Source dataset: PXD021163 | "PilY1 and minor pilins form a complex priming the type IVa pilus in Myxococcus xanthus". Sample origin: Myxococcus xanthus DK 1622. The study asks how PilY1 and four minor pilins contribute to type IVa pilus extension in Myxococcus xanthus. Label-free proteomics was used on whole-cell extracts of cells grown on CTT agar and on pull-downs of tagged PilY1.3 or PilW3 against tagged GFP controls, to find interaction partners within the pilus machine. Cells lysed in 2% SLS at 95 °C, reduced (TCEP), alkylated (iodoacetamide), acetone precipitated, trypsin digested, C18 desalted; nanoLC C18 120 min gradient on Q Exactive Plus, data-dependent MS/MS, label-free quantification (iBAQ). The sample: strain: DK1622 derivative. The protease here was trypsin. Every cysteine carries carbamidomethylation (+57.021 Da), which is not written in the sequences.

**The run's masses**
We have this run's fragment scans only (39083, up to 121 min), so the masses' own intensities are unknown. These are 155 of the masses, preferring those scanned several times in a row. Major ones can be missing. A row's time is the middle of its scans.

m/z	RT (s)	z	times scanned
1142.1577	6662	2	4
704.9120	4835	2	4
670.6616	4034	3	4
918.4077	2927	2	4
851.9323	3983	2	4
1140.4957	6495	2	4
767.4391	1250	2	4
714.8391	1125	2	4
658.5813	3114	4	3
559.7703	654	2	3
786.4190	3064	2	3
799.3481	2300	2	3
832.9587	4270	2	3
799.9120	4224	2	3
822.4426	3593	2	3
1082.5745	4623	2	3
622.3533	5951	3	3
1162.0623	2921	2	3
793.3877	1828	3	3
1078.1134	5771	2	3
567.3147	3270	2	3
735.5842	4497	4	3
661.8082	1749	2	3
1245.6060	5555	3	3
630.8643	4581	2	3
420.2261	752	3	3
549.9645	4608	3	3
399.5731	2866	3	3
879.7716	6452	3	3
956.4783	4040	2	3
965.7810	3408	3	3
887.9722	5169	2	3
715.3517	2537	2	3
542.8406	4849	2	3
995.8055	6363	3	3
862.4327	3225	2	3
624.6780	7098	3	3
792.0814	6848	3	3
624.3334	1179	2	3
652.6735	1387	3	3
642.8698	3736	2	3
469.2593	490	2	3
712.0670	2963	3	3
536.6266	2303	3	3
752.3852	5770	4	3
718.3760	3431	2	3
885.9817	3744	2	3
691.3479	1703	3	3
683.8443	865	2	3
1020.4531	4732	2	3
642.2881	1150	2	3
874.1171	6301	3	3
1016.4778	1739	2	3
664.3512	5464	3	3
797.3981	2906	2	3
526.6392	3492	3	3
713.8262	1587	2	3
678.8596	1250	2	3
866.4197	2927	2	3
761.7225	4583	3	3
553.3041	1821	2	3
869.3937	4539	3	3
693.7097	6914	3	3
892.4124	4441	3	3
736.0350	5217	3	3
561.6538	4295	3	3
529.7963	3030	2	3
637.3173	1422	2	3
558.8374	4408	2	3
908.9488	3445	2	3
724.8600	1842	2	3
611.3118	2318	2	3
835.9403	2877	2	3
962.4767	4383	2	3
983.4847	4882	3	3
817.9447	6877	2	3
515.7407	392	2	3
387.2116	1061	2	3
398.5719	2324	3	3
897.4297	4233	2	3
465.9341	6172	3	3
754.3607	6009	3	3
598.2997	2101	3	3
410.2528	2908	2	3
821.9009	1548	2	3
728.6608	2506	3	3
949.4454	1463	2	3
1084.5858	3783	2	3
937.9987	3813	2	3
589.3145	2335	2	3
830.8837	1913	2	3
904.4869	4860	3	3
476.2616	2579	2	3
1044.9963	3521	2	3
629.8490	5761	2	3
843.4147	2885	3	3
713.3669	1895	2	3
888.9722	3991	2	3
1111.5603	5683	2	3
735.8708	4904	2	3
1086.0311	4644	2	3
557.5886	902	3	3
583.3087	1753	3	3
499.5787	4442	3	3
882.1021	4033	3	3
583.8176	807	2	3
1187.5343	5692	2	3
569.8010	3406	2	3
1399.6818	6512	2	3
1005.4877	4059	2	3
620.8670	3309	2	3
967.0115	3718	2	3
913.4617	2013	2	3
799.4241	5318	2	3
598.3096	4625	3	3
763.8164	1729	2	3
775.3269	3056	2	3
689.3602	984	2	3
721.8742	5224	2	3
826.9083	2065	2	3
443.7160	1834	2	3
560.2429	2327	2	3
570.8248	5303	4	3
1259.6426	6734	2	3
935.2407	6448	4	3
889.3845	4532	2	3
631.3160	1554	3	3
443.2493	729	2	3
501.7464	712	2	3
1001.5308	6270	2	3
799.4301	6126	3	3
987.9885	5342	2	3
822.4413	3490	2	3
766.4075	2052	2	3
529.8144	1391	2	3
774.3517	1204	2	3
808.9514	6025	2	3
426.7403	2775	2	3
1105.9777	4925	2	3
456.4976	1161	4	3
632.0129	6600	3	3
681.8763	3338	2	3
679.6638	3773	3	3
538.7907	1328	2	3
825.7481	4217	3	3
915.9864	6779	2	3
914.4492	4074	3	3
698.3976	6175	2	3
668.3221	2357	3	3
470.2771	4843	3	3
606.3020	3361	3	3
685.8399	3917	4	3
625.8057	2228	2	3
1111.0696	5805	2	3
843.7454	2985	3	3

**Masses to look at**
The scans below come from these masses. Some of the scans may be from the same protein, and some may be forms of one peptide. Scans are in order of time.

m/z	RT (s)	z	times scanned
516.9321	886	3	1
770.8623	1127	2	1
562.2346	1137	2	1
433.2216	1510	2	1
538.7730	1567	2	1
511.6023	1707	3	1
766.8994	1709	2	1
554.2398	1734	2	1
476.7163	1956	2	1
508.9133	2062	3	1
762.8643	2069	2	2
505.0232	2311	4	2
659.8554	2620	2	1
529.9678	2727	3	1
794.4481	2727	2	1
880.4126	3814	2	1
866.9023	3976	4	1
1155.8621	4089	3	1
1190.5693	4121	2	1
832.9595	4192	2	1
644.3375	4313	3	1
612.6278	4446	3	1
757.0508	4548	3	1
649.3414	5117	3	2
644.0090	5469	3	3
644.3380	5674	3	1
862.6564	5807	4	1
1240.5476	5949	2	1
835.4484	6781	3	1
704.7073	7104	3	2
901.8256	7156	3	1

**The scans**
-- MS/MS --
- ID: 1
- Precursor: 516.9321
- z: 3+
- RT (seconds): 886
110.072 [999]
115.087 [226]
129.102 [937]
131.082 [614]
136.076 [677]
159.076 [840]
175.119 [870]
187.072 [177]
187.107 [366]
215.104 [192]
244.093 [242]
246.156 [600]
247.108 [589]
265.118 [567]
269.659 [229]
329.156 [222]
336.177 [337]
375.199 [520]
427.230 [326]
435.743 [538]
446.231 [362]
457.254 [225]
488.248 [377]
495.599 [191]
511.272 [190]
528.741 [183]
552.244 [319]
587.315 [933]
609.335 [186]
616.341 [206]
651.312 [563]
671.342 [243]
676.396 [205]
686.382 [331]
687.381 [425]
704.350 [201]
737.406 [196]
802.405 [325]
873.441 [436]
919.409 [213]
Ion assignments: 175.119 -> y1, 552.244 -> y4, 651.312 -> y5, 329.156 -> b3, 457.254 -> b4, 671.342 -> b6, 336.177 -> b6^2, 488.248 -> y4-CH4SO, 587.315 -> y5-CH4SO, 686.382 -> y6-CH4SO, 269.659 -> b5-H2O^2, 495.599 -> precursor-CH4SO^3
Best match: RGDKVDQVVETM(+15.99)R
Confidence: 0.99
Close rivals: nothing close
Source protein: Cystathionine beta-synthase (MXAN_2041, Q1DAQ3)

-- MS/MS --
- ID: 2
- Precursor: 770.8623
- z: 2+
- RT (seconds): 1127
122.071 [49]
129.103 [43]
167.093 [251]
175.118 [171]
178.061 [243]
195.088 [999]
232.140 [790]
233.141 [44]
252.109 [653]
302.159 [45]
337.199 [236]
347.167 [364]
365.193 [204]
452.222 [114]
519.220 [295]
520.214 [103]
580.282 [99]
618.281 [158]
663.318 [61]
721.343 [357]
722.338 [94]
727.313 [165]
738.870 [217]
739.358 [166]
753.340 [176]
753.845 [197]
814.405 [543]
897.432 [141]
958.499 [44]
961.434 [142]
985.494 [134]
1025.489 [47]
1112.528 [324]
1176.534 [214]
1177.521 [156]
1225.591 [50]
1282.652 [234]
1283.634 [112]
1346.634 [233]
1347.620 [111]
Ion assignments: 175.118 -> y1, 232.140 -> y2, 347.167 -> y3, 519.220 -> y5, 618.281 -> y6, 814.405 -> y8, 961.434 -> y9, 1176.534 -> y11, 1346.634 -> y13, 195.088 -> b2, 252.109 -> b3, 365.193 -> b4, 452.222 -> b5, 580.282 -> b6, 727.313 -> b7, 1112.528 -> y11-CH4SO, 663.318 -> b7-CH4SO, 1177.521 -> b12-NH3, 167.093 -> a2, 337.199 -> a4
Best match: GHGISQM(+15.99)PVVGDDGR
Confidence: 0.99
Close rivals: nothing close
Source protein: Cystathionine beta-synthase (MXAN_2041, Q1DAQ3)

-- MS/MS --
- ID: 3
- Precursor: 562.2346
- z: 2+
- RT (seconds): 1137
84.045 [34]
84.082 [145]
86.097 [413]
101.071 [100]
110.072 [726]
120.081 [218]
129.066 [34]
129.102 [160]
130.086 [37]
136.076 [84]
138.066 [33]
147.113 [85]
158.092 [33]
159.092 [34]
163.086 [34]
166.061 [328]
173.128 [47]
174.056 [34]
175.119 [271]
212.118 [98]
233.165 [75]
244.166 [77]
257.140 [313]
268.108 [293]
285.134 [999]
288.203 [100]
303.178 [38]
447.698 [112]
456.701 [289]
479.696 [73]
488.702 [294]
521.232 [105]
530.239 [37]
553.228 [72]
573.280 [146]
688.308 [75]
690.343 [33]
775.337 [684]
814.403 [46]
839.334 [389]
Ion assignments: 175.119 -> y1, 839.334 -> y6, 488.702 -> y7^2, 285.134 -> b2, 158.092 -> y1-NH3, 573.280 -> y4-CH4SO, 688.308 -> y5-CH4SO, 775.337 -> y6-CH4SO, 456.701 -> y7-CH4SO^2, 479.696 -> y7-H2O^2, 257.140 -> a2, 530.239 -> precursor-CH4SO^2, 553.228 -> precursor-H2O^2, 84.045 -> imm(E-H2O), 110.072 -> imm(H), 120.081 -> imm(F), 159.092 -> imm(W)
Best match: FHSDEWM(+15.99)R
Confidence: 0.90
Close rivals: nothing close
Source protein: Cystathionine beta-synthase (MXAN_2041, Q1DAQ3)

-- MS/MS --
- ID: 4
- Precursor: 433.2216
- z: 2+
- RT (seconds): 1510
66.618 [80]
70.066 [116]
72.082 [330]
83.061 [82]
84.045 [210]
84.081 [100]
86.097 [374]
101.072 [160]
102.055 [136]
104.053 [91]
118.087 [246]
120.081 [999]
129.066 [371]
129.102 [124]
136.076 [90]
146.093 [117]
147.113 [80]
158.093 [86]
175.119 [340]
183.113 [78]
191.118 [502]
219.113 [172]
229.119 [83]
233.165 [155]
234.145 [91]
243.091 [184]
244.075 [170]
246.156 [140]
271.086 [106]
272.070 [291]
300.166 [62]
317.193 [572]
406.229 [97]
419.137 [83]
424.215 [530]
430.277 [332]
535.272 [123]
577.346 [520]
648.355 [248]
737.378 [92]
Ion assignments: 175.119 -> y1, 246.156 -> y2, 317.193 -> y3, 430.277 -> y4, 577.346 -> y5, 737.378 -> y6, 158.093 -> y1-NH3, 300.166 -> y3-NH3, 271.086 -> b2-H2O, 272.070 -> b2-NH3, 419.137 -> b3-NH3, 101.072 -> a1, 424.215 -> precursor-H2O^2, 84.045 -> imm(Q-NH3), 86.097 -> imm(L/I), 120.081 -> imm(F)
Best match: QCFIAAR
Confidence: 0.99
Close rivals: nothing close
Source protein: Cystathionine beta-synthase (MXAN_2041, Q1DAQ3)

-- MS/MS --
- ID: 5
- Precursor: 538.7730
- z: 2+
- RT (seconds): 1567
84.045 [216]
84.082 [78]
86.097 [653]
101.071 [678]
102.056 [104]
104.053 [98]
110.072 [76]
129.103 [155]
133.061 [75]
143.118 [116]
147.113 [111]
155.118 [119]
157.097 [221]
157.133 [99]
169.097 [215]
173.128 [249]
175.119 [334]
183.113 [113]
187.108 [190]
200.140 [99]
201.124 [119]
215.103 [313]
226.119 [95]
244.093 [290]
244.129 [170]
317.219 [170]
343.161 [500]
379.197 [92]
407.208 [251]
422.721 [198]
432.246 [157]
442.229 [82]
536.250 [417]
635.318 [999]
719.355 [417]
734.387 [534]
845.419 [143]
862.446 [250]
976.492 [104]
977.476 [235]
Ion assignments: 175.119 -> y1, 407.208 -> y3, 536.250 -> y4, 635.318 -> y5, 734.387 -> y6, 862.446 -> y7, 977.476 -> y8, 215.103 -> b2, 343.161 -> b3, 442.229 -> b4, 845.419 -> y7-NH3, 422.721 -> y7-H2O^2, 187.108 -> a2, 244.093 -> int. DQ, 84.045 -> imm(E-H2O), 101.071 -> imm(Q), 102.056 -> imm(E), 104.053 -> imm(M)
Best match: VDQVVETMR
Confidence: 0.99
Close rivals: nothing close
Source protein: Cystathionine beta-synthase (MXAN_2041, Q1DAQ3)

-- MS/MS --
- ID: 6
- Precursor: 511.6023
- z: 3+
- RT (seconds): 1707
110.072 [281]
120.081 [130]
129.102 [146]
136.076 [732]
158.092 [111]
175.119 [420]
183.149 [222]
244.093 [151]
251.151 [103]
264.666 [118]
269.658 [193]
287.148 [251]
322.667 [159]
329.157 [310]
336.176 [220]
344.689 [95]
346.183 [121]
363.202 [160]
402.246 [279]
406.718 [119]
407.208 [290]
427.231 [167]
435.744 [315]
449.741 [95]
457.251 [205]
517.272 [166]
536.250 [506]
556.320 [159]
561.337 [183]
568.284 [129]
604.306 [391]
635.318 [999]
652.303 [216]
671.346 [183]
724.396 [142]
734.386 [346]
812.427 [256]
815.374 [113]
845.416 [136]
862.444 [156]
Against scan 1, the neutral mass is about 15.99 Da lighter. The peaks in common include scan 1's b3, b4, b6, b6^2 and y1. Moved by the same mass: scan 1's y4 to 536.250, y5 to 635.318.
Ion assignments: 175.119 -> y1, 407.208 -> y3, 536.250 -> y4, 635.318 -> y5, 734.386 -> y6, 862.444 -> y7, 329.157 -> b3, 457.251 -> b4, 556.320 -> b5, 671.346 -> b6, 336.176 -> b6^2, 449.741 -> b8^2, 158.092 -> y1-NH3, 845.416 -> y7-NH3, 269.658 -> b5-H2O^2, 244.093 -> int. DQ
Best match: RGDKVDQVVETMR
Confidence: 0.99
Close rivals: nothing close
Source protein: Cystathionine beta-synthase (MXAN_2041, Q1DAQ3)

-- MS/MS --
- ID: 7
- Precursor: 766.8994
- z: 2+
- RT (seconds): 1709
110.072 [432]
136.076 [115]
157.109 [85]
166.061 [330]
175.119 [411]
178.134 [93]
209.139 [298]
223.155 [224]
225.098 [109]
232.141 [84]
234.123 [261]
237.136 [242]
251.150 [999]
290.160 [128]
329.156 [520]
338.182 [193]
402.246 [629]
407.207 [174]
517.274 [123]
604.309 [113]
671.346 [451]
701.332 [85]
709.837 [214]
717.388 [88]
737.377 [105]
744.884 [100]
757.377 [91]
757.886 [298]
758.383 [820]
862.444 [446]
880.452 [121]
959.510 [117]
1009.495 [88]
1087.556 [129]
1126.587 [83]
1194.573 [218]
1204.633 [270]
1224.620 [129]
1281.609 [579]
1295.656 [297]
Same neutral mass as scan 6, at another charge and at about the same time. Recurring here: that scan's b3, b6, y1, y3 and y7.
Ion assignments: 175.119 -> y1, 407.207 -> y3, 862.444 -> y7, 1204.633 -> y10, 329.156 -> b3, 671.346 -> b6, 1126.587 -> b10, 157.109 -> y1-H2O, 757.886 -> precursor-H2O^2, 758.383 -> precursor-NH3^2
Best match: RGDKVDQVVETMR
Confidence: 0.90
Close rivals: nothing close
Source protein: Cystathionine beta-synthase (MXAN_2041, Q1DAQ3)

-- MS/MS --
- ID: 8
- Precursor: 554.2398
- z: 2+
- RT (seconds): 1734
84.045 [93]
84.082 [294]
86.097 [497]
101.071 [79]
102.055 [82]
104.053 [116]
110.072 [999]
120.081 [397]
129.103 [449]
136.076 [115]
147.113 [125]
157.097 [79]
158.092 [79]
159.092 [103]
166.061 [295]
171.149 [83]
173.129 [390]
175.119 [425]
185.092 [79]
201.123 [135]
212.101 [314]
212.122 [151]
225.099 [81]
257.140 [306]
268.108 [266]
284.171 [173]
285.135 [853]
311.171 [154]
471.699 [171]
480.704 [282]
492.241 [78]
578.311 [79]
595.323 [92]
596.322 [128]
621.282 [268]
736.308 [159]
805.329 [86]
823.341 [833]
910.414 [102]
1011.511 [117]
Relative to scan 3, this peptide measures about 15.99 Da lighter. The peaks in common include scan 3's b2 and y1. Shifted by that mass, divided by the ion's charge: that scan's y6 to 823.341, y7^2 to 480.704.
Ion assignments: 175.119 -> y1, 492.241 -> y3, 621.282 -> y4, 736.308 -> y5, 823.341 -> y6, 480.704 -> y7^2, 285.135 -> b2, 158.092 -> y1-NH3, 805.329 -> y6-H2O, 471.699 -> y7-H2O^2, 257.140 -> a2, 225.099 -> int. HS, 84.045 -> imm(E-H2O), 102.055 -> imm(E), 104.053 -> imm(M), 110.072 -> imm(H), 120.081 -> imm(F), 159.092 -> imm(W)
Best match: FHSDEWMR
Confidence: 0.99
Close rivals: nothing close
Source protein: Cystathionine beta-synthase (MXAN_2041, Q1DAQ3)

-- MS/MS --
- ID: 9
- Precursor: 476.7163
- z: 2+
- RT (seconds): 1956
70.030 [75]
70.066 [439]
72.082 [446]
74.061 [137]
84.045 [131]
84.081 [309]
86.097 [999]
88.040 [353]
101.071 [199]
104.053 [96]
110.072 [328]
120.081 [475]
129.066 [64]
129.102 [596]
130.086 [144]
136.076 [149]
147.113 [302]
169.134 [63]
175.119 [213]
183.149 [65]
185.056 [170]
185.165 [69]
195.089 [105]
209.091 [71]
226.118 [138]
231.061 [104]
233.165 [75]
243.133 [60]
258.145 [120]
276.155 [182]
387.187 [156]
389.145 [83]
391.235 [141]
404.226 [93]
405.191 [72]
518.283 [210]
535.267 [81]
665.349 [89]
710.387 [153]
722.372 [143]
Ion assignments: 147.113 -> y1, 276.155 -> y2, 518.283 -> y4, 665.349 -> y5, 722.372 -> y6, 231.061 -> b2, 129.102 -> y1-H2O, 130.086 -> y1-NH3, 258.145 -> y2-H2O, 387.187 -> y3-H2O, 88.040 -> a1, 243.133 -> int. LE, 84.045 -> imm(E-H2O), 84.081 -> imm(K-NH3), 86.097 -> imm(L/I), 120.081 -> imm(F)
Best match: DN(+0.98)GFLEEK
Confidence: 0.98
Close rivals: nothing close
Source protein: Cystathionine beta-synthase (MXAN_2041, Q1DAQ3)

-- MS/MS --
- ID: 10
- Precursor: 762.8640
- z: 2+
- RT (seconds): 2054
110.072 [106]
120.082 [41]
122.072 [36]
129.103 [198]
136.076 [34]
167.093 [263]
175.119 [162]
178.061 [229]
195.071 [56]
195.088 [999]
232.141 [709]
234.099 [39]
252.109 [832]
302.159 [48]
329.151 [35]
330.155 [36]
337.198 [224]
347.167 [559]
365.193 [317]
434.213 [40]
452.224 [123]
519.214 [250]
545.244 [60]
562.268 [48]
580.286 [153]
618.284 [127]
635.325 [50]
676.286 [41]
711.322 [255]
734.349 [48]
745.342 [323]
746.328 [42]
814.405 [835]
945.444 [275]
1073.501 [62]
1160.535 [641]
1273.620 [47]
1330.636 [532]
Relative to scan 2, the neutral mass is about 16.00 Da lighter. Shared peaks include that scan's b5, b6, y1, y2, y3, y5, y6 and y8. Moved by the same mass: scan 2's b7 to 711.322, y9 to 945.444, y11 to 1160.535, y13 to 1330.636.
Ion assignments: 175.119 -> y1, 232.141 -> y2, 347.167 -> y3, 519.214 -> y5, 618.284 -> y6, 814.405 -> y8, 945.444 -> y9, 1073.501 -> y10, 1160.535 -> y11, 1273.620 -> y12, 1330.636 -> y13, 734.349 -> y14^2, 195.088 -> b2, 252.109 -> b3, 365.193 -> b4, 452.224 -> b5, 580.286 -> b6, 711.322 -> b7, 234.099 -> b3-H2O, 434.213 -> b5-H2O, 562.268 -> b6-H2O, 167.093 -> a2, 337.198 -> a4, 110.072 -> imm(H)
Best match: GHGISQMPVVGDDGR
Confidence: 0.99
Close rivals: nothing close
Source protein: Cystathionine beta-synthase (MXAN_2041, Q1DAQ3)

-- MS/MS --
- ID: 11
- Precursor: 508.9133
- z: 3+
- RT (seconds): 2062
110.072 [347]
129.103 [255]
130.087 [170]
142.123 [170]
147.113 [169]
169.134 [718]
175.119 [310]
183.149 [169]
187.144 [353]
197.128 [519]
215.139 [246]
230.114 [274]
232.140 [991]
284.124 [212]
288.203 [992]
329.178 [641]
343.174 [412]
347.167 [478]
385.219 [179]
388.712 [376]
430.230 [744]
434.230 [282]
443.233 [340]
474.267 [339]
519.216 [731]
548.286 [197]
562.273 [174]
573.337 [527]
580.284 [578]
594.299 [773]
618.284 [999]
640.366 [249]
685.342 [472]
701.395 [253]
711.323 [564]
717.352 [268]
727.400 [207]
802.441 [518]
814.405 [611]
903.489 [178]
Same neutral mass as scan 10, in a different charge state and at about the same time. The peaks in common include scan 10's b6, b7, y1, y2, y3, y5, y6 and y8.
Ion assignments: 175.119 -> y1, 232.140 -> y2, 347.167 -> y3, 519.216 -> y5, 618.284 -> y6, 717.352 -> y7, 814.405 -> y8, 580.284 -> b6, 711.323 -> b7, 562.273 -> b6-H2O, 110.072 -> imm(H)
Best match: GHGISQMPVVGDDGR
Confidence: 0.99
Close rivals: nothing close
Source protein: Cystathionine beta-synthase (MXAN_2041, Q1DAQ3)

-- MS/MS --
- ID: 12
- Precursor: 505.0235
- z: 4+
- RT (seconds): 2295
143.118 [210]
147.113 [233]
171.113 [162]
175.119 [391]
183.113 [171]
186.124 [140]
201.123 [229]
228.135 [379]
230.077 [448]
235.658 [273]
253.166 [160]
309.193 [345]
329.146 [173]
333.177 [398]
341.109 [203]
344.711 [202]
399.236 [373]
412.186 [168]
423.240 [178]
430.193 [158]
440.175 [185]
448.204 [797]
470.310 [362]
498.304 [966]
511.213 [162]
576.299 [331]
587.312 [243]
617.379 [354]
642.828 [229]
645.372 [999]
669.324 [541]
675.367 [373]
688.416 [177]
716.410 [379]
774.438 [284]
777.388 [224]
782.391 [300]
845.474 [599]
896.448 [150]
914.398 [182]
Ion assignments: 147.113 -> y1, 333.177 -> y3, 448.204 -> y4, 576.299 -> y5, 675.367 -> y6, 774.438 -> y7, 845.474 -> y8, 423.240 -> y8^2, 587.312 -> y11^2, 399.236 -> b3, 498.304 -> b4, 645.372 -> b5, 716.410 -> b6, 430.193 -> y4-H2O, 642.828 -> y12-NH3^2, 253.166 -> b2-NH3, 470.310 -> a4, 617.379 -> a5, 688.416 -> a6, 143.118 -> int. VA-CO, 171.113 -> int. VA, 230.077 -> int. DN, 329.146 -> int. DNV
Best match: LREVFAQDNVAVVKDGEK
Confidence: 0.99
Close rivals: nothing close
Source protein: Cystathionine beta-synthase (MXAN_2041, Q1DAQ3)

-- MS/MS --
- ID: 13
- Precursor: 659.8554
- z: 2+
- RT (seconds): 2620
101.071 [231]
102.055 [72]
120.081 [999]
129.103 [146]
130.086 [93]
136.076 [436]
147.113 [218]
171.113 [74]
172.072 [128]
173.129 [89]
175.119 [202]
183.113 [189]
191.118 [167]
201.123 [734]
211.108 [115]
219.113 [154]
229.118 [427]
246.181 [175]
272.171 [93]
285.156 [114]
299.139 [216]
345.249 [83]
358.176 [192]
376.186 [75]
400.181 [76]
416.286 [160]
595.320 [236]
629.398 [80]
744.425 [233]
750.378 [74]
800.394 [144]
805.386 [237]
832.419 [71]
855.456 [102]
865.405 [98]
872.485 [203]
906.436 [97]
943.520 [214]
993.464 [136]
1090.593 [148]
Ion assignments: 147.113 -> y1, 246.181 -> y2, 345.249 -> y3, 416.286 -> y4, 629.398 -> y6, 744.425 -> y7, 872.485 -> y8, 943.520 -> y9, 1090.593 -> y10, 229.118 -> b2, 376.186 -> b3, 129.103 -> y1-H2O, 130.086 -> y1-NH3, 855.456 -> y8-NH3, 211.108 -> b2-H2O, 358.176 -> b3-H2O, 102.055 -> a1, 201.123 -> a2, 171.113 -> int. VA, 191.118 -> int. FA-CO, 219.113 -> int. FA, 285.156 -> int. NVA, 400.181 -> int. DNVA, 101.071 -> imm(Q), 120.081 -> imm(F)
Best match: EVFAQDNVAVVK
Confidence: 0.99
Close rivals: nothing close
Source protein: Cystathionine beta-synthase (MXAN_2041, Q1DAQ3)

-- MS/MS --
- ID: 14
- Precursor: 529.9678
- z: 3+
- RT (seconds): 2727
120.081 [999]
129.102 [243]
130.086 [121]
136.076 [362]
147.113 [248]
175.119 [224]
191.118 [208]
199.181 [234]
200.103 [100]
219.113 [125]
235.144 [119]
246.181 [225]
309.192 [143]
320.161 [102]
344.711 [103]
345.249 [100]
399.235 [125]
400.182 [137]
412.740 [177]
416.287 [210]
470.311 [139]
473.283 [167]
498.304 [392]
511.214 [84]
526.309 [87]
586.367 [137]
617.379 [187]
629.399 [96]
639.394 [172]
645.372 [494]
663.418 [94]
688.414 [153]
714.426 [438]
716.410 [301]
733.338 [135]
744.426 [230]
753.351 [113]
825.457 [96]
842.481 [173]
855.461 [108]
Compared with scan 13, this peptide measures about 269.19 Da heavier. The peaks in common include that scan's y1, y2, y3, y4, y6 and y7. Moved by the same mass: that scan's b2 to 498.304 (b4 here), b3 to 645.372 (b5 here).
Ion assignments: 147.113 -> y1, 246.181 -> y2, 345.249 -> y3, 416.287 -> y4, 629.399 -> y6, 744.426 -> y7, 399.235 -> b3, 498.304 -> b4, 645.372 -> b5, 716.410 -> b6, 129.102 -> y1-H2O, 130.086 -> y1-NH3, 855.461 -> y8-NH3, 191.118 -> b3-H2O^2, 470.311 -> a4, 617.379 -> a5, 688.414 -> a6, 200.103 -> int. AQ, 400.182 -> int. DNVA, 120.081 -> imm(F)
Best match: LREVFAQDNVAVVK
Confidence: 0.99
Close rivals: nothing close
Source protein: Cystathionine beta-synthase (MXAN_2041, Q1DAQ3)
Probable second peptide in the scan: FAQGALANLR/2 at m/z 530.80, with 175.119 -> y1, 219.113 -> b2, 473.283 -> y4, 586.367 -> y5, 714.426 -> y7, 842.481 -> y8

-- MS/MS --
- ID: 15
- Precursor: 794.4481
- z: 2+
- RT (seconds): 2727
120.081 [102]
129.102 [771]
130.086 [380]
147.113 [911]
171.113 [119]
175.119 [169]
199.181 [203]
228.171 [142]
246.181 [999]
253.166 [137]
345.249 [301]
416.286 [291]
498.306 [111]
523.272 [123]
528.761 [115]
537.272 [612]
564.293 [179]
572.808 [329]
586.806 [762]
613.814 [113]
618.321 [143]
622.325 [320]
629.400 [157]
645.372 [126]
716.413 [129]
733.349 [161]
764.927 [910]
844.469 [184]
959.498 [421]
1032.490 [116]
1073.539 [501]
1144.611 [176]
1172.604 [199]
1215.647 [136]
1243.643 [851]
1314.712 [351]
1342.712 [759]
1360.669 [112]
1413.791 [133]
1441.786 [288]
The same neutral mass as scan 14, in a different charge state and at about the same time. Recurring here: that scan's b4, b5, b6, y1, y2, y3, y4 and y6.
Ion assignments: 147.113 -> y1, 246.181 -> y2, 345.249 -> y3, 416.286 -> y4, 629.400 -> y6, 498.306 -> b4, 645.372 -> b5, 716.413 -> b6, 844.469 -> b7, 959.498 -> b8, 1073.539 -> b9, 537.272 -> b9^2, 1172.604 -> b10, 586.806 -> b10^2, 1243.643 -> b11, 622.325 -> b11^2, 1342.712 -> b12, 1441.786 -> b13, 129.102 -> y1-H2O, 130.086 -> y1-NH3, 228.171 -> y2-H2O, 253.166 -> b2-NH3, 528.761 -> b9-NH3^2, 613.814 -> b11-NH3^2, 1144.611 -> a10, 1215.647 -> a11, 1314.712 -> a12, 1413.791 -> a13, 171.113 -> int. VA, 120.081 -> imm(F)
Best match: LREVFAQDNVAVVK
Confidence: 0.99
Close rivals: nothing close
Source protein: Cystathionine beta-synthase (MXAN_2041, Q1DAQ3)

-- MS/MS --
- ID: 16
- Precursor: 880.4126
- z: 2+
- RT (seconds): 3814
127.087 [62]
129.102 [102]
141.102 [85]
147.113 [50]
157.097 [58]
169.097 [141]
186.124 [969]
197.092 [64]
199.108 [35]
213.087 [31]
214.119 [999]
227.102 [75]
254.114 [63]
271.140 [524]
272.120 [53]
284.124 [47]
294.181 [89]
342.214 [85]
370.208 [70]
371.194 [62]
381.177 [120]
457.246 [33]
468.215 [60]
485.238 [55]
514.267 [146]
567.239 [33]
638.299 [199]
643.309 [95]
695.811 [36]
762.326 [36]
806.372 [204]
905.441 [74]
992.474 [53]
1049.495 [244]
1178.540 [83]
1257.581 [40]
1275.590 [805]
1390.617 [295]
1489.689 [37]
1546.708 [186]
Ion assignments: 147.113 -> y1, 294.181 -> y2, 457.246 -> y3, 514.267 -> y4, 643.309 -> y5, 806.372 -> y6, 905.441 -> y7, 992.474 -> y8, 1049.495 -> y9, 1178.540 -> y10, 1275.590 -> y11, 638.299 -> y11^2, 1390.617 -> y12, 695.811 -> y12^2, 1489.689 -> y13, 1546.708 -> y14, 214.119 -> b2, 271.140 -> b3, 370.208 -> b4, 485.238 -> b5, 129.102 -> y1-H2O, 1257.581 -> y11-H2O, 197.092 -> b2-NH3, 254.114 -> b3-NH3, 186.124 -> a2, 342.214 -> a4, 157.097 -> int. VG, 199.108 -> int. PE-CO, 213.087 -> int. DP, 227.102 -> int. PE, 284.124 -> int. PEG, 371.194 -> int. VGVD
Best match: NVGVDPEGSVYEGYFK
Confidence: 0.99
Close rivals: nothing close
Source protein: Cystathionine beta-synthase (MXAN_2041, Q1DAQ3)

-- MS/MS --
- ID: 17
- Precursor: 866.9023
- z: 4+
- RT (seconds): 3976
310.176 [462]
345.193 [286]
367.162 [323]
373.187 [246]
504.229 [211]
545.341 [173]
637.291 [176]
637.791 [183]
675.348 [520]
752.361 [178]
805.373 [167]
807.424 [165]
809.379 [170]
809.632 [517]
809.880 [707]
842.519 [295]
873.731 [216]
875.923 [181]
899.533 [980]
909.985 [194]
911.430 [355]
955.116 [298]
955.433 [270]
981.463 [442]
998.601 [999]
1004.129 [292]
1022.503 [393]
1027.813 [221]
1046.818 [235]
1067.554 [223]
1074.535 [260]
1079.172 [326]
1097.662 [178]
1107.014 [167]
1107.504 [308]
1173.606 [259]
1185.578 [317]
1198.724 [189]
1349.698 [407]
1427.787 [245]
Ion assignments: 310.176 -> y2, 807.424 -> y7, 1185.578 -> y10, 981.463 -> y17^2, 1107.014 -> y19^2, 809.379 -> y28^4, 367.162 -> b4-H2O, 373.187 -> int. PGAF, 504.229 -> int. PGAFM, 809.632 -> y28^4 M+1, 809.880 -> y28^4 M+2
Best match: ETPGAFMLNQYHNPDNIEAHYNTTGPEIYK
Confidence: 0.60
Close rivals: another sequence or form (0.40)
Source protein: Cystathionine beta-synthase (MXAN_2041, Q1DAQ3), if the peptide is right

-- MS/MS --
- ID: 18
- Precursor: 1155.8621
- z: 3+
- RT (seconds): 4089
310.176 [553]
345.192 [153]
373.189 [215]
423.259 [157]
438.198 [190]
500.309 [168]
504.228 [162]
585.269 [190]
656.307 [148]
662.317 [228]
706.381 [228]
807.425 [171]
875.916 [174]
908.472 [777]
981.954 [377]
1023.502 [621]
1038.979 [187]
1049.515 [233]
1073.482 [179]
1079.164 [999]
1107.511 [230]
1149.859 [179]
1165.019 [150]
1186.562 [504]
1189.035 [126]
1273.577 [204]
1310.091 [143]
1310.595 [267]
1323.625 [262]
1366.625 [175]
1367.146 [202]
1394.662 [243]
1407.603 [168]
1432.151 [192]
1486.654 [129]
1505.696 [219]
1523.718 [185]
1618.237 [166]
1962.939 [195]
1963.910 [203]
Ion assignments: 310.176 -> y2, 423.259 -> y3, 706.381 -> y6, 807.425 -> y7, 908.472 -> y8, 1023.502 -> y9, 1186.562 -> y10, 1323.625 -> y11, 662.317 -> y11^2, 1394.662 -> y12, 1523.718 -> y13, 875.916 -> y15^2, 981.954 -> y17^2, 1038.979 -> y18^2, 1107.511 -> y19^2, 1189.035 -> y20^2, 1310.091 -> y22^2, 1366.625 -> y23^2, 1432.151 -> y24^2, 1505.696 -> y25^2, 1618.237 -> y28^2, 1079.164 -> y28^3, 438.198 -> b5-H2O, 585.269 -> b6-H2O, 1486.654 -> b13-NH3, 1149.859 -> precursor-H2O^3, 373.189 -> int. PGAF, 504.228 -> int. PGAFM, 1310.595 -> y22^2 M+1
Best match: ETPGAFMLNQYHNPDNIEAHYN(+0.98)TTGPEIYK
Confidence: 0.99
Close rivals: nothing close
Source protein: Cystathionine beta-synthase (MXAN_2041, Q1DAQ3)

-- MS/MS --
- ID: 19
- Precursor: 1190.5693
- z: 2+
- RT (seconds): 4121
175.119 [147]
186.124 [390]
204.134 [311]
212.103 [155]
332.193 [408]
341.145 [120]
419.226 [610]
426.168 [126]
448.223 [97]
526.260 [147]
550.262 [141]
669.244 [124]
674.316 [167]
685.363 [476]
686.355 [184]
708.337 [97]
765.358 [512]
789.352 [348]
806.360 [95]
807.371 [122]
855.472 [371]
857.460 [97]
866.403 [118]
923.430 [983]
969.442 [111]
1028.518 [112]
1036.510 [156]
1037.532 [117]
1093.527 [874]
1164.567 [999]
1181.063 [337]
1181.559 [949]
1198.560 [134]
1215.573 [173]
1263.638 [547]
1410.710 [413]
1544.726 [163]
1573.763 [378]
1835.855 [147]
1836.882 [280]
Ion assignments: 204.134 -> y2, 332.193 -> y4, 419.226 -> y5, 550.262 -> y6, 708.337 -> y8, 765.358 -> y9, 866.403 -> y10, 923.430 -> y11, 1036.510 -> y12, 1093.527 -> y13, 1164.567 -> y14, 1263.638 -> y15, 1410.710 -> y16, 1573.763 -> y17, 1835.855 -> y19, 806.360 -> b7, 969.442 -> b8, 1215.573 -> b10, 186.124 -> y2-H2O, 212.103 -> b2-H2O, 341.145 -> b3-H2O, 526.260 -> b5-H2O, 674.316 -> b6-NH3, 789.352 -> b7-NH3, 1198.560 -> b10-NH3, 1181.063 -> precursor-H2O^2, 1181.559 -> precursor-NH3^2, 426.168 -> int. FDY, 448.223 -> int. GKFD, 807.371 -> b7 M+1
Best match: QTEGKFDYFVAGLGTGGTMSGAGK at M+1
Confidence: 0.99
Close rivals: nothing close
Source protein: Cystathionine beta-synthase (MXAN_2041, Q1DAQ3)

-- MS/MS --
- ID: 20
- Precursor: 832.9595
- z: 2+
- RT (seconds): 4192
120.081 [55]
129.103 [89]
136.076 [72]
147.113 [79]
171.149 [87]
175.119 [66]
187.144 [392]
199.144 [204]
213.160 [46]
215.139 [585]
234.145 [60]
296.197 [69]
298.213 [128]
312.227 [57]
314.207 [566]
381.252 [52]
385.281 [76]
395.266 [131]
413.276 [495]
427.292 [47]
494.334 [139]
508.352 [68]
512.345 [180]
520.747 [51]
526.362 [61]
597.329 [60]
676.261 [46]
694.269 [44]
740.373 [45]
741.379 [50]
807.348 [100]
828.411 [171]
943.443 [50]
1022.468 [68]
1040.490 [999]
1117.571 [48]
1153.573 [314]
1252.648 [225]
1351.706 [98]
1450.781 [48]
Ion assignments: 147.113 -> y1, 234.145 -> y2, 597.329 -> y5, 741.379 -> y7, 828.411 -> y8, 943.443 -> y9, 1040.490 -> y10, 520.747 -> y10^2, 1153.573 -> y11, 1252.648 -> y12, 1351.706 -> y13, 1450.781 -> y14, 215.139 -> b2, 314.207 -> b3, 413.276 -> b4, 512.345 -> b5, 129.103 -> y1-H2O, 296.197 -> b3-H2O, 395.266 -> b4-H2O, 494.334 -> b5-H2O, 187.144 -> a2, 385.281 -> a4, 171.149 -> int. VV-CO, 199.144 -> int. VV, 213.160 -> int. IV, 298.213 -> int. VVV, 312.227 -> int. IVV, 136.076 -> imm(Y)
Best match: TIVVVLPDSGSSYISK
Confidence: 0.99
Close rivals: nothing close
Source protein: Cystathionine beta-synthase (MXAN_2041, Q1DAQ3)

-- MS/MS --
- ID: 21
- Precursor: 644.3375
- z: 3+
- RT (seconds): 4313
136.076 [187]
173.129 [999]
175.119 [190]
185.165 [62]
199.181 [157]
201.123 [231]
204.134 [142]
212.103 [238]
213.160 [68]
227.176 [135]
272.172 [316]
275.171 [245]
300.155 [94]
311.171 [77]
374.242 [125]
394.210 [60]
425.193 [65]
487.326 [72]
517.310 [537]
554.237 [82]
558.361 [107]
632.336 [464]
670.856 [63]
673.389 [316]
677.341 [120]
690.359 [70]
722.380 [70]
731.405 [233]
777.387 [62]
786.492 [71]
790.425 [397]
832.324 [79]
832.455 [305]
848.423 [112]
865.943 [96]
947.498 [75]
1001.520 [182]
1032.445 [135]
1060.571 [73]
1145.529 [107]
Ion assignments: 204.134 -> y2, 275.171 -> y3, 374.242 -> y4, 487.326 -> y5, 558.361 -> y6, 673.389 -> y7, 722.380 -> y13^2, 865.943 -> y16^2, 201.123 -> b2, 1032.445 -> b9, 1145.529 -> b10, 173.129 -> a2, 300.155 -> int. LN(+0.98)A, 425.193 -> int. GMVH, 136.076 -> imm(Y)
Best match: TVGMVHEYDLLN(+0.98)ALVAGK
Confidence: 0.99
Close rivals: nothing close
Source protein: Cystathionine beta-synthase (MXAN_2041, Q1DAQ3)

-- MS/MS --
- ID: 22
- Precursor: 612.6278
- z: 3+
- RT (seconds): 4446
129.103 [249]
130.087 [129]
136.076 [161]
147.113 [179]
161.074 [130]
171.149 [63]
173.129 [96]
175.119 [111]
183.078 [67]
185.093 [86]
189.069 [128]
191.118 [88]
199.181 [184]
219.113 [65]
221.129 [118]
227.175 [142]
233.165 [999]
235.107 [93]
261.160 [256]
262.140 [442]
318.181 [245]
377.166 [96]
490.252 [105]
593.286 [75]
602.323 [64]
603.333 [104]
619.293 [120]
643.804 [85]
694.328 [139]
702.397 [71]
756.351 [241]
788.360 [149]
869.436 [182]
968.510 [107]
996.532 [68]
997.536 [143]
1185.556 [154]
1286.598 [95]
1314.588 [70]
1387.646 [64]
Ion assignments: 147.113 -> y1, 1185.556 -> b12, 1286.598 -> b13, 129.103 -> y1-H2O, 130.087 -> y1-NH3, 235.107 -> a2, 136.076 -> imm(Y)
Best match: FDYFVAGLGTGGTMSGAGK
Confidence: 0.60
Close rivals: another sequence or form (0.40)
Source protein: Cystathionine beta-synthase (MXAN_2041, Q1DAQ3), if the peptide is right

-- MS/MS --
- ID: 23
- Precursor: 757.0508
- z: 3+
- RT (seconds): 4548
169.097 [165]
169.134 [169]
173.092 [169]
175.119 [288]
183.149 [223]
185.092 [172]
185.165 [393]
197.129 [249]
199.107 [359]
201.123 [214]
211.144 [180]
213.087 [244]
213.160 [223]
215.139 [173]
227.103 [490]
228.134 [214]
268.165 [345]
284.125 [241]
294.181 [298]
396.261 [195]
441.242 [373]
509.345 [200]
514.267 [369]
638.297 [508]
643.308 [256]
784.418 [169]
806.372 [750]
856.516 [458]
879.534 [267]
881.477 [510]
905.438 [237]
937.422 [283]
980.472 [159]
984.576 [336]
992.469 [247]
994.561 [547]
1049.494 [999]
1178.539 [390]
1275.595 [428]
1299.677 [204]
Against scan 16, this peptide measures about 509.32 Da heavier. The peaks in common include scan 16's y5, y6, y7, y8, y9, y10, y11 and y11^2. Shifted by that mass: scan 16's b4 to 879.534 (b9 here), b5 to 994.561 (b10 here).
Ion assignments: 294.181 -> y2, 514.267 -> y4, 643.308 -> y5, 806.372 -> y6, 905.438 -> y7, 992.469 -> y8, 1049.494 -> y9, 1178.539 -> y10, 1275.595 -> y11, 638.297 -> y11^2, 211.144 -> b2, 268.165 -> b3, 509.345 -> b5, 879.534 -> b9, 994.561 -> b10, 183.149 -> a2, 185.092 -> int. DP-CO, 199.107 -> int. PE-CO, 213.087 -> int. DP, 227.103 -> int. PE, 284.125 -> int. PEG, 396.261 -> int. PGLK
Best match: IPGLKN(+0.98)VGVDPEGSVYEGYFK
Confidence: 0.90
Close rivals: nothing close
Source protein: Cystathionine beta-synthase (MXAN_2041, Q1DAQ3)

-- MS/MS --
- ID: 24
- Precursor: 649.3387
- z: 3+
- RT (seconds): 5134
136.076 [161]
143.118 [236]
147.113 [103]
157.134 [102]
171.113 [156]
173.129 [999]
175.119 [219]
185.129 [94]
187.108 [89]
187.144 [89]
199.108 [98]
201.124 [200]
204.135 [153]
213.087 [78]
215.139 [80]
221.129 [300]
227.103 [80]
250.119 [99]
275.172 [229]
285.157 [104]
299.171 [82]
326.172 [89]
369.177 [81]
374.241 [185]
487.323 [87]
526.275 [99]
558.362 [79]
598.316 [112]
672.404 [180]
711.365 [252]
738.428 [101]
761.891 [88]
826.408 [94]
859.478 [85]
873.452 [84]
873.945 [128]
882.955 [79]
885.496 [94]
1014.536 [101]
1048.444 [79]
Relative to scan 21, this peptide measures about 15.00 Da heavier. Recurring here: scan 21's b2, y2, y3, y4, y5 and y6. Moved by the same mass, divided by the ion's charge: that scan's y16^2 to 873.452.
Ion assignments: 147.113 -> y1, 204.135 -> y2, 275.172 -> y3, 374.241 -> y4, 487.323 -> y5, 558.362 -> y6, 672.404 -> y7, 873.452 -> y16^2, 201.124 -> b2, 1048.444 -> b9, 187.108 -> y2-NH3, 173.129 -> a2, 143.118 -> int. VA-CO, 157.134 -> int. AL-CO, 171.113 -> int. VA, 185.129 -> int. AL, 299.171 -> int. LNA, 136.076 -> imm(Y)
Best match: TVGM(+15.99)VHEYDLLNALVAGK
Confidence: 0.99
Close rivals: nothing close
Source protein: Cystathionine beta-synthase (MXAN_2041, Q1DAQ3)

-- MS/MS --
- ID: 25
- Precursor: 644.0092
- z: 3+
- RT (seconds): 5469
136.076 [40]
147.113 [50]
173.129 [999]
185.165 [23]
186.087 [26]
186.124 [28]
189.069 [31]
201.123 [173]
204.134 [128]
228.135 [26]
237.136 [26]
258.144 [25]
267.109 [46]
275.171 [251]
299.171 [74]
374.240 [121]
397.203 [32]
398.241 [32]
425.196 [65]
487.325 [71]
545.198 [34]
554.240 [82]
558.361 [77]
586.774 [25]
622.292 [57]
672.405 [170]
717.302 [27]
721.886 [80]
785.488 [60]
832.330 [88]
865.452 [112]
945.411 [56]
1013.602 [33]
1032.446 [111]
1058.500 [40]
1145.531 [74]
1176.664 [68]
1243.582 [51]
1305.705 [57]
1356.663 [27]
Compared with scan 21, this peptide measures about 0.98 Da lighter. Recurring here: scan 21's b2, b9, b10, y2, y3, y4, y5 and y6. Moved by the same mass, divided by the ion's charge: that scan's y7 to 672.405, y13^2 to 721.886, y16^2 to 865.452.
Ion assignments: 147.113 -> y1, 204.134 -> y2, 275.171 -> y3, 374.240 -> y4, 487.325 -> y5, 558.361 -> y6, 672.405 -> y7, 785.488 -> y8, 1013.602 -> y10, 1176.664 -> y11, 1305.705 -> y12, 721.886 -> y13^2, 865.452 -> y16^2, 201.123 -> b2, 258.144 -> b3, 1032.446 -> b9, 1145.531 -> b10, 186.124 -> y2-H2O, 173.129 -> a2, 186.087 -> int. NA, 189.069 -> int. GM, 228.135 -> int. LN, 237.136 -> int. VH, 267.109 -> int. HE, 299.171 -> int. LNA, 398.241 -> int. NALV, 425.196 -> int. GMVH, 545.198 -> int. HEYD, 136.076 -> imm(Y)
Best match: TVGMVHEYDLLNALVAGK
Confidence: 0.99
Close rivals: nothing close
Source protein: Cystathionine beta-synthase (MXAN_2041, Q1DAQ3)

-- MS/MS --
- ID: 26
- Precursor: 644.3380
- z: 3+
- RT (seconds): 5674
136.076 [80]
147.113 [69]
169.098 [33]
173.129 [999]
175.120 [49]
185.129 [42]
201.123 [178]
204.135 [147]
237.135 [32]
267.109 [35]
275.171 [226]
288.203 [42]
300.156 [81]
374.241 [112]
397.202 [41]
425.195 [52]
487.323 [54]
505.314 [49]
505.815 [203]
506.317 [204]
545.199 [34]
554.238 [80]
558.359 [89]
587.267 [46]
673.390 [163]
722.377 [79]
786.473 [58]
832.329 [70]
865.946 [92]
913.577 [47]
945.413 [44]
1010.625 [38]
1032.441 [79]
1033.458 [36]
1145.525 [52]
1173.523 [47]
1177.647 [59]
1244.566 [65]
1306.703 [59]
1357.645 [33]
Same precursor as scan 21, but 23 min later. Shared peaks include scan 21's y2, y3, y4, y5, y6, y7, y13^2 and y16^2.
Ion assignments: 147.113 -> y1, 204.135 -> y2, 275.171 -> y3, 374.241 -> y4, 487.323 -> y5, 558.359 -> y6, 673.390 -> y7, 786.473 -> y8, 1177.647 -> y11, 722.377 -> y13^2, 865.946 -> y16^2, 201.123 -> b2, 1032.441 -> b9, 1145.525 -> b10, 173.129 -> a2, 185.129 -> int. AL, 237.135 -> int. VH, 267.109 -> int. HE, 300.156 -> int. LN(+0.98)A, 425.195 -> int. GMVH, 545.199 -> int. HEYD, 136.076 -> imm(Y)
Best match: TVGMVHEYDLLN(+0.98)ALVAGK
Confidence: 0.99
Close rivals: nothing close
Source protein: Cystathionine beta-synthase (MXAN_2041, Q1DAQ3)

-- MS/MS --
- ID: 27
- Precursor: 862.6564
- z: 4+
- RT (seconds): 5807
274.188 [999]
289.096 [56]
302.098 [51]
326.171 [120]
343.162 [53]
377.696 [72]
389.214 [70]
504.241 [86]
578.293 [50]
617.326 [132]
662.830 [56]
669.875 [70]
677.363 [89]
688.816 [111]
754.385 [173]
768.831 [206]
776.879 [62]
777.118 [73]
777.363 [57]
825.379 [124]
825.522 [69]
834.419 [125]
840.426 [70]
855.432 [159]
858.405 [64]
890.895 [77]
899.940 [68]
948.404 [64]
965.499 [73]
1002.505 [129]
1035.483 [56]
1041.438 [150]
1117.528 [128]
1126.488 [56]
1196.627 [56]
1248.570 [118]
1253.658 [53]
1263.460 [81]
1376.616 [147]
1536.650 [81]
Ion assignments: 274.188 -> y2, 389.214 -> y3, 504.241 -> y4, 617.326 -> y5, 754.385 -> y6, 377.696 -> y6^2, 855.432 -> y7, 1002.505 -> y8, 1117.528 -> y9, 1248.570 -> y10, 1376.616 -> y12, 688.816 -> y12^2, 1536.650 -> y13, 768.831 -> y13^2, 825.379 -> y14^2, 890.895 -> y15^2, 948.404 -> y16^2, 1041.438 -> y18^2, 1126.488 -> y20^2, 1035.483 -> y27^3, 578.293 -> b5, 677.363 -> b6, 840.426 -> b7, 1196.627 -> b10, 1253.658 -> b11, 834.419 -> b15^2, 899.940 -> b16^2, 326.171 -> b3-H2O, 858.405 -> precursor-NH3^4, 289.096 -> int. CGA, 302.098 -> int. GED
Best match: LTEPHVYKVEGIGEDMLCGAMDFTHLDDVR
Confidence: 0.99
Close rivals: nothing close
Source protein: Cystathionine beta-synthase (MXAN_2041, Q1DAQ3)

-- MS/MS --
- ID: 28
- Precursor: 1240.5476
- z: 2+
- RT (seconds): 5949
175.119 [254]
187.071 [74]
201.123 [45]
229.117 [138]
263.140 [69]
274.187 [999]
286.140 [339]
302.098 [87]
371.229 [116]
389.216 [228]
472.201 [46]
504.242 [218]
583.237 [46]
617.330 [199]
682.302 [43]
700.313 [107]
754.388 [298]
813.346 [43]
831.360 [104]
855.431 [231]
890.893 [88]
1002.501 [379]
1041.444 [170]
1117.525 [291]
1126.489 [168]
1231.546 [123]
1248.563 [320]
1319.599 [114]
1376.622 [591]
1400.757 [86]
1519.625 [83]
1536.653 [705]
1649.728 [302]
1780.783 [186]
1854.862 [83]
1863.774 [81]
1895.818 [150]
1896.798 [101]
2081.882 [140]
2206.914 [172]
Relative to scan 27, the neutral mass is about 967.52 Da lighter. The peaks in common include that scan's y8, y9, y10, y12, y13, y15^2, y18^2 and y20^2. Shifted by that mass: that scan's b10 to 229.117 (b2 here), b11 to 286.140 (b3 here).
Ion assignments: 175.119 -> y1, 274.187 -> y2, 389.216 -> y3, 504.242 -> y4, 617.330 -> y5, 754.388 -> y6, 855.431 -> y7, 1002.501 -> y8, 1117.525 -> y9, 1248.563 -> y10, 1319.599 -> y11, 1376.622 -> y12, 1536.653 -> y13, 1649.728 -> y14, 1780.783 -> y15, 890.893 -> y15^2, 1895.818 -> y16, 2081.882 -> y18, 1041.444 -> y18^2, 1126.489 -> y20^2, 229.117 -> b2, 286.140 -> b3, 700.313 -> b7, 831.360 -> b8, 1863.774 -> b17, 2206.914 -> b20, 1519.625 -> y13-NH3, 682.302 -> b7-H2O, 813.346 -> b8-H2O, 201.123 -> a2, 1231.546 -> precursor-H2O^2, 187.071 -> int. EG, 302.098 -> int. GED
Best match: VEGIGEDMLCGAMDFTHLDDVR
Confidence: 0.99
Close rivals: nothing close
Source protein: Cystathionine beta-synthase (MXAN_2041, Q1DAQ3)

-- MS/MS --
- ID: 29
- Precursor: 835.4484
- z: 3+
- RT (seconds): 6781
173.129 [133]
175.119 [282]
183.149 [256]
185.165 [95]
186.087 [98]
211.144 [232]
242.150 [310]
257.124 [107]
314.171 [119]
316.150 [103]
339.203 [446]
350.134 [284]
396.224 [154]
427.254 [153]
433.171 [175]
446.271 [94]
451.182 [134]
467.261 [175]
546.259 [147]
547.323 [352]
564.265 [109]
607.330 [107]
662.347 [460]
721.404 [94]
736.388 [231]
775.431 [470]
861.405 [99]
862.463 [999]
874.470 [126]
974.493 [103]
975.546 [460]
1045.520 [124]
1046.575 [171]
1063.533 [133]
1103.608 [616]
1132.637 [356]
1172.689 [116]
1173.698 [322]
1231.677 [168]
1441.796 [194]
Ion assignments: 175.119 -> y1, 446.271 -> y4, 547.323 -> y5, 662.347 -> y6, 775.431 -> y7, 862.463 -> y8, 975.546 -> y9, 1046.575 -> y10, 1103.608 -> y11, 1231.677 -> y12, 1441.796 -> y14, 721.404 -> y14^2, 350.134 -> b3, 451.182 -> b4, 564.265 -> b5, 1063.533 -> b10, 607.330 -> y12-H2O^2, 433.171 -> b4-H2O, 546.259 -> b5-H2O, 861.405 -> b8-H2O, 974.493 -> b9-H2O, 1045.520 -> b10-H2O, 183.149 -> int. PL-CO, 186.087 -> int. QG, 211.144 -> int. PL, 242.150 -> int. LQ, 257.124 -> int. QGA, 316.150 -> int. IDS, 339.203 -> int. PLQ, 396.224 -> int. PLQG, 467.261 -> int. PLQGA
Best match: FSDTIDSIIAPLQGALSLDTSIAR
Confidence: 0.99
Close rivals: nothing close
Source protein: Cystathionine beta-synthase (MXAN_2041, Q1DAQ3)

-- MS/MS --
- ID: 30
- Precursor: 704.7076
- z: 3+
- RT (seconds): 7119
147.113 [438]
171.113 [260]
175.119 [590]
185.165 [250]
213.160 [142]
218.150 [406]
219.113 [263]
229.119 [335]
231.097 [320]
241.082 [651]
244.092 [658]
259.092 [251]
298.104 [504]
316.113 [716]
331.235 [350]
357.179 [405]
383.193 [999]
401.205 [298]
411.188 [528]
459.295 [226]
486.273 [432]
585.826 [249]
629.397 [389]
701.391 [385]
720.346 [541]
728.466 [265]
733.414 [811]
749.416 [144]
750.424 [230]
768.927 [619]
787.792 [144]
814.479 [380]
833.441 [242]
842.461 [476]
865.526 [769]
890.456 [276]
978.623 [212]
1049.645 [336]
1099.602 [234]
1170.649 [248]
Ion assignments: 147.113 -> y1, 218.150 -> y2, 331.235 -> y3, 459.295 -> y4, 629.397 -> y6, 728.466 -> y7, 865.526 -> y8, 1049.645 -> y10, 733.414 -> y16^2, 768.927 -> y17^2, 842.461 -> y18^2, 259.092 -> b2, 316.113 -> b3, 241.082 -> b2-H2O, 298.104 -> b3-H2O, 411.188 -> b4-H2O, 231.097 -> a2, 171.113 -> int. GI, 219.113 -> int. FA
Best match: EEGIFAGGSSGAAIHVAVQLAK
Confidence: 0.99
Close rivals: nothing close
Source protein: Cystathionine beta-synthase (MXAN_2041, Q1DAQ3)

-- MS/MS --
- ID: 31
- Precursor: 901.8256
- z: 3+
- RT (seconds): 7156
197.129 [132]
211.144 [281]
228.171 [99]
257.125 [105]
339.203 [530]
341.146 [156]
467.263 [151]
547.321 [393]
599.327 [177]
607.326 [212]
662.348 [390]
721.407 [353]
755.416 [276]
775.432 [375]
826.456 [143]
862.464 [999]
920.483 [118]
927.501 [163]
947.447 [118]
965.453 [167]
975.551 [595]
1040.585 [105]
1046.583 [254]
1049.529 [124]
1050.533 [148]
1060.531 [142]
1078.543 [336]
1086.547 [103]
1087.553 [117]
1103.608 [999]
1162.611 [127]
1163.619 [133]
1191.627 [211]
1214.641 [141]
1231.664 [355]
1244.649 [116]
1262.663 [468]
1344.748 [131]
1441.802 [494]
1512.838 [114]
Compared with scan 29, the neutral mass is about 199.13 Da heavier. Shared peaks include that scan's y7, y8, y9, y10, y11, y12, y14 and y14^2. Shifted by that mass: that scan's b10 to 1262.663 (b12 here).
Ion assignments: 547.321 -> y5, 662.348 -> y6, 775.432 -> y7, 862.464 -> y8, 975.551 -> y9, 1046.583 -> y10, 1103.608 -> y11, 1231.664 -> y12, 1344.748 -> y13, 1441.802 -> y14, 721.407 -> y14^2, 1512.838 -> y15, 965.453 -> b9, 1078.543 -> b10, 1191.627 -> b11, 1262.663 -> b12, 1214.641 -> y12-NH3, 607.326 -> y12-H2O^2, 947.447 -> b9-H2O, 1060.531 -> b10-H2O, 1244.649 -> b12-H2O, 211.144 -> int. PL, 257.125 -> int. QGA, 339.203 -> int. PLQ, 467.263 -> int. PLQGA
Best match: AKFSDTIDSIIAPLQGALSLDTSIAR
Confidence: 0.99
Close rivals: nothing close
Source protein: Cystathionine beta-synthase (MXAN_2041, Q1DAQ3)

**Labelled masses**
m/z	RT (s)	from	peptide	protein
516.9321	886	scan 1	RGDKVDQVVETM(+15.99)R	Cystathionine beta-synthase (Q1DAQ3)
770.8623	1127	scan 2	GHGISQM(+15.99)PVVGDDGR	Cystathionine beta-synthase (Q1DAQ3)
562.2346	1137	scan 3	FHSDEWM(+15.99)R	Cystathionine beta-synthase (Q1DAQ3)
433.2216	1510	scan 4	QCFIAAR	Cystathionine beta-synthase (Q1DAQ3)
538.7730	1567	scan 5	VDQVVETMR	Cystathionine beta-synthase (Q1DAQ3)
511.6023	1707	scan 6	RGDKVDQVVETMR	Cystathionine beta-synthase (Q1DAQ3)
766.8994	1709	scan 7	RGDKVDQVVETMR	Cystathionine beta-synthase (Q1DAQ3)
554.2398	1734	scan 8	FHSDEWMR	Cystathionine beta-synthase (Q1DAQ3)
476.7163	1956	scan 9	DN(+0.98)GFLEEK	Cystathionine beta-synthase (Q1DAQ3)
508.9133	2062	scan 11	GHGISQMPVVGDDGR	Cystathionine beta-synthase (Q1DAQ3)
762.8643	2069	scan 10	GHGISQMPVVGDDGR	Cystathionine beta-synthase (Q1DAQ3)
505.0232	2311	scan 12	LREVFAQDNVAVVKDGEK	Cystathionine beta-synthase (Q1DAQ3)
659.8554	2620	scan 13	EVFAQDNVAVVK	Cystathionine beta-synthase (Q1DAQ3)
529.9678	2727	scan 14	LREVFAQDNVAVVK	Cystathionine beta-synthase (Q1DAQ3)
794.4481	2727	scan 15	LREVFAQDNVAVVK	Cystathionine beta-synthase (Q1DAQ3)
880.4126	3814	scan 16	NVGVDPEGSVYEGYFK	Cystathionine beta-synthase (Q1DAQ3)
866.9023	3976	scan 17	ETPGAFMLNQYHNPDNIEAHYNTTGPEIYK (uncertain)	Cystathionine beta-synthase (Q1DAQ3), if the peptide is right
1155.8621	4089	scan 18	ETPGAFMLNQYHNPDNIEAHYN(+0.98)TTGPEIYK	Cystathionine beta-synthase (Q1DAQ3)
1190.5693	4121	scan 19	QTEGKFDYFVAGLGTGGTMSGAGK at M+1	Cystathionine beta-synthase (Q1DAQ3)
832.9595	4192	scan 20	TIVVVLPDSGSSYISK	Cystathionine beta-synthase (Q1DAQ3)
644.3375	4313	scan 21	TVGMVHEYDLLN(+0.98)ALVAGK	Cystathionine beta-synthase (Q1DAQ3)
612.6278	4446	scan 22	FDYFVAGLGTGGTMSGAGK (uncertain)	Cystathionine beta-synthase (Q1DAQ3), if the peptide is right
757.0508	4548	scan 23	IPGLKN(+0.98)VGVDPEGSVYEGYFK	Cystathionine beta-synthase (Q1DAQ3)
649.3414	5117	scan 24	TVGM(+15.99)VHEYDLLNALVAGK	Cystathionine beta-synthase (Q1DAQ3)
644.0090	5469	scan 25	TVGMVHEYDLLNALVAGK	Cystathionine beta-synthase (Q1DAQ3)
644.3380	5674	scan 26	TVGMVHEYDLLN(+0.98)ALVAGK	Cystathionine beta-synthase (Q1DAQ3)
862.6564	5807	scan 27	LTEPHVYKVEGIGEDMLCGAMDFTHLDDVR	Cystathionine beta-synthase (Q1DAQ3)
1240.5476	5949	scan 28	VEGIGEDMLCGAMDFTHLDDVR	Cystathionine beta-synthase (Q1DAQ3)
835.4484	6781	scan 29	FSDTIDSIIAPLQGALSLDTSIAR	Cystathionine beta-synthase (Q1DAQ3)
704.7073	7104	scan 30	EEGIFAGGSSGAAIHVAVQLAK	Cystathionine beta-synthase (Q1DAQ3)
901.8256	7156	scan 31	AKFSDTIDSIIAPLQGALSLDTSIAR	Cystathionine beta-synthase (Q1DAQ3)

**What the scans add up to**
- Scans 1, 2, 3, 4, 5, 6, 7, 8, 9, 10, 11, 12, 13, 14, 15, 16, 18, 19, 20, 21, 23, 24, 25, 26, 27, 28, 29, 30 and 31: 20 peptides of Cystathionine beta-synthase (MXAN_2041, Q1DAQ3). These scans cover residues 138-191, 197-217, 221-250, 256-262, 267-288, 295-326 and 347-436 of its 455 residues. Scans 17 and 22 may belong here too.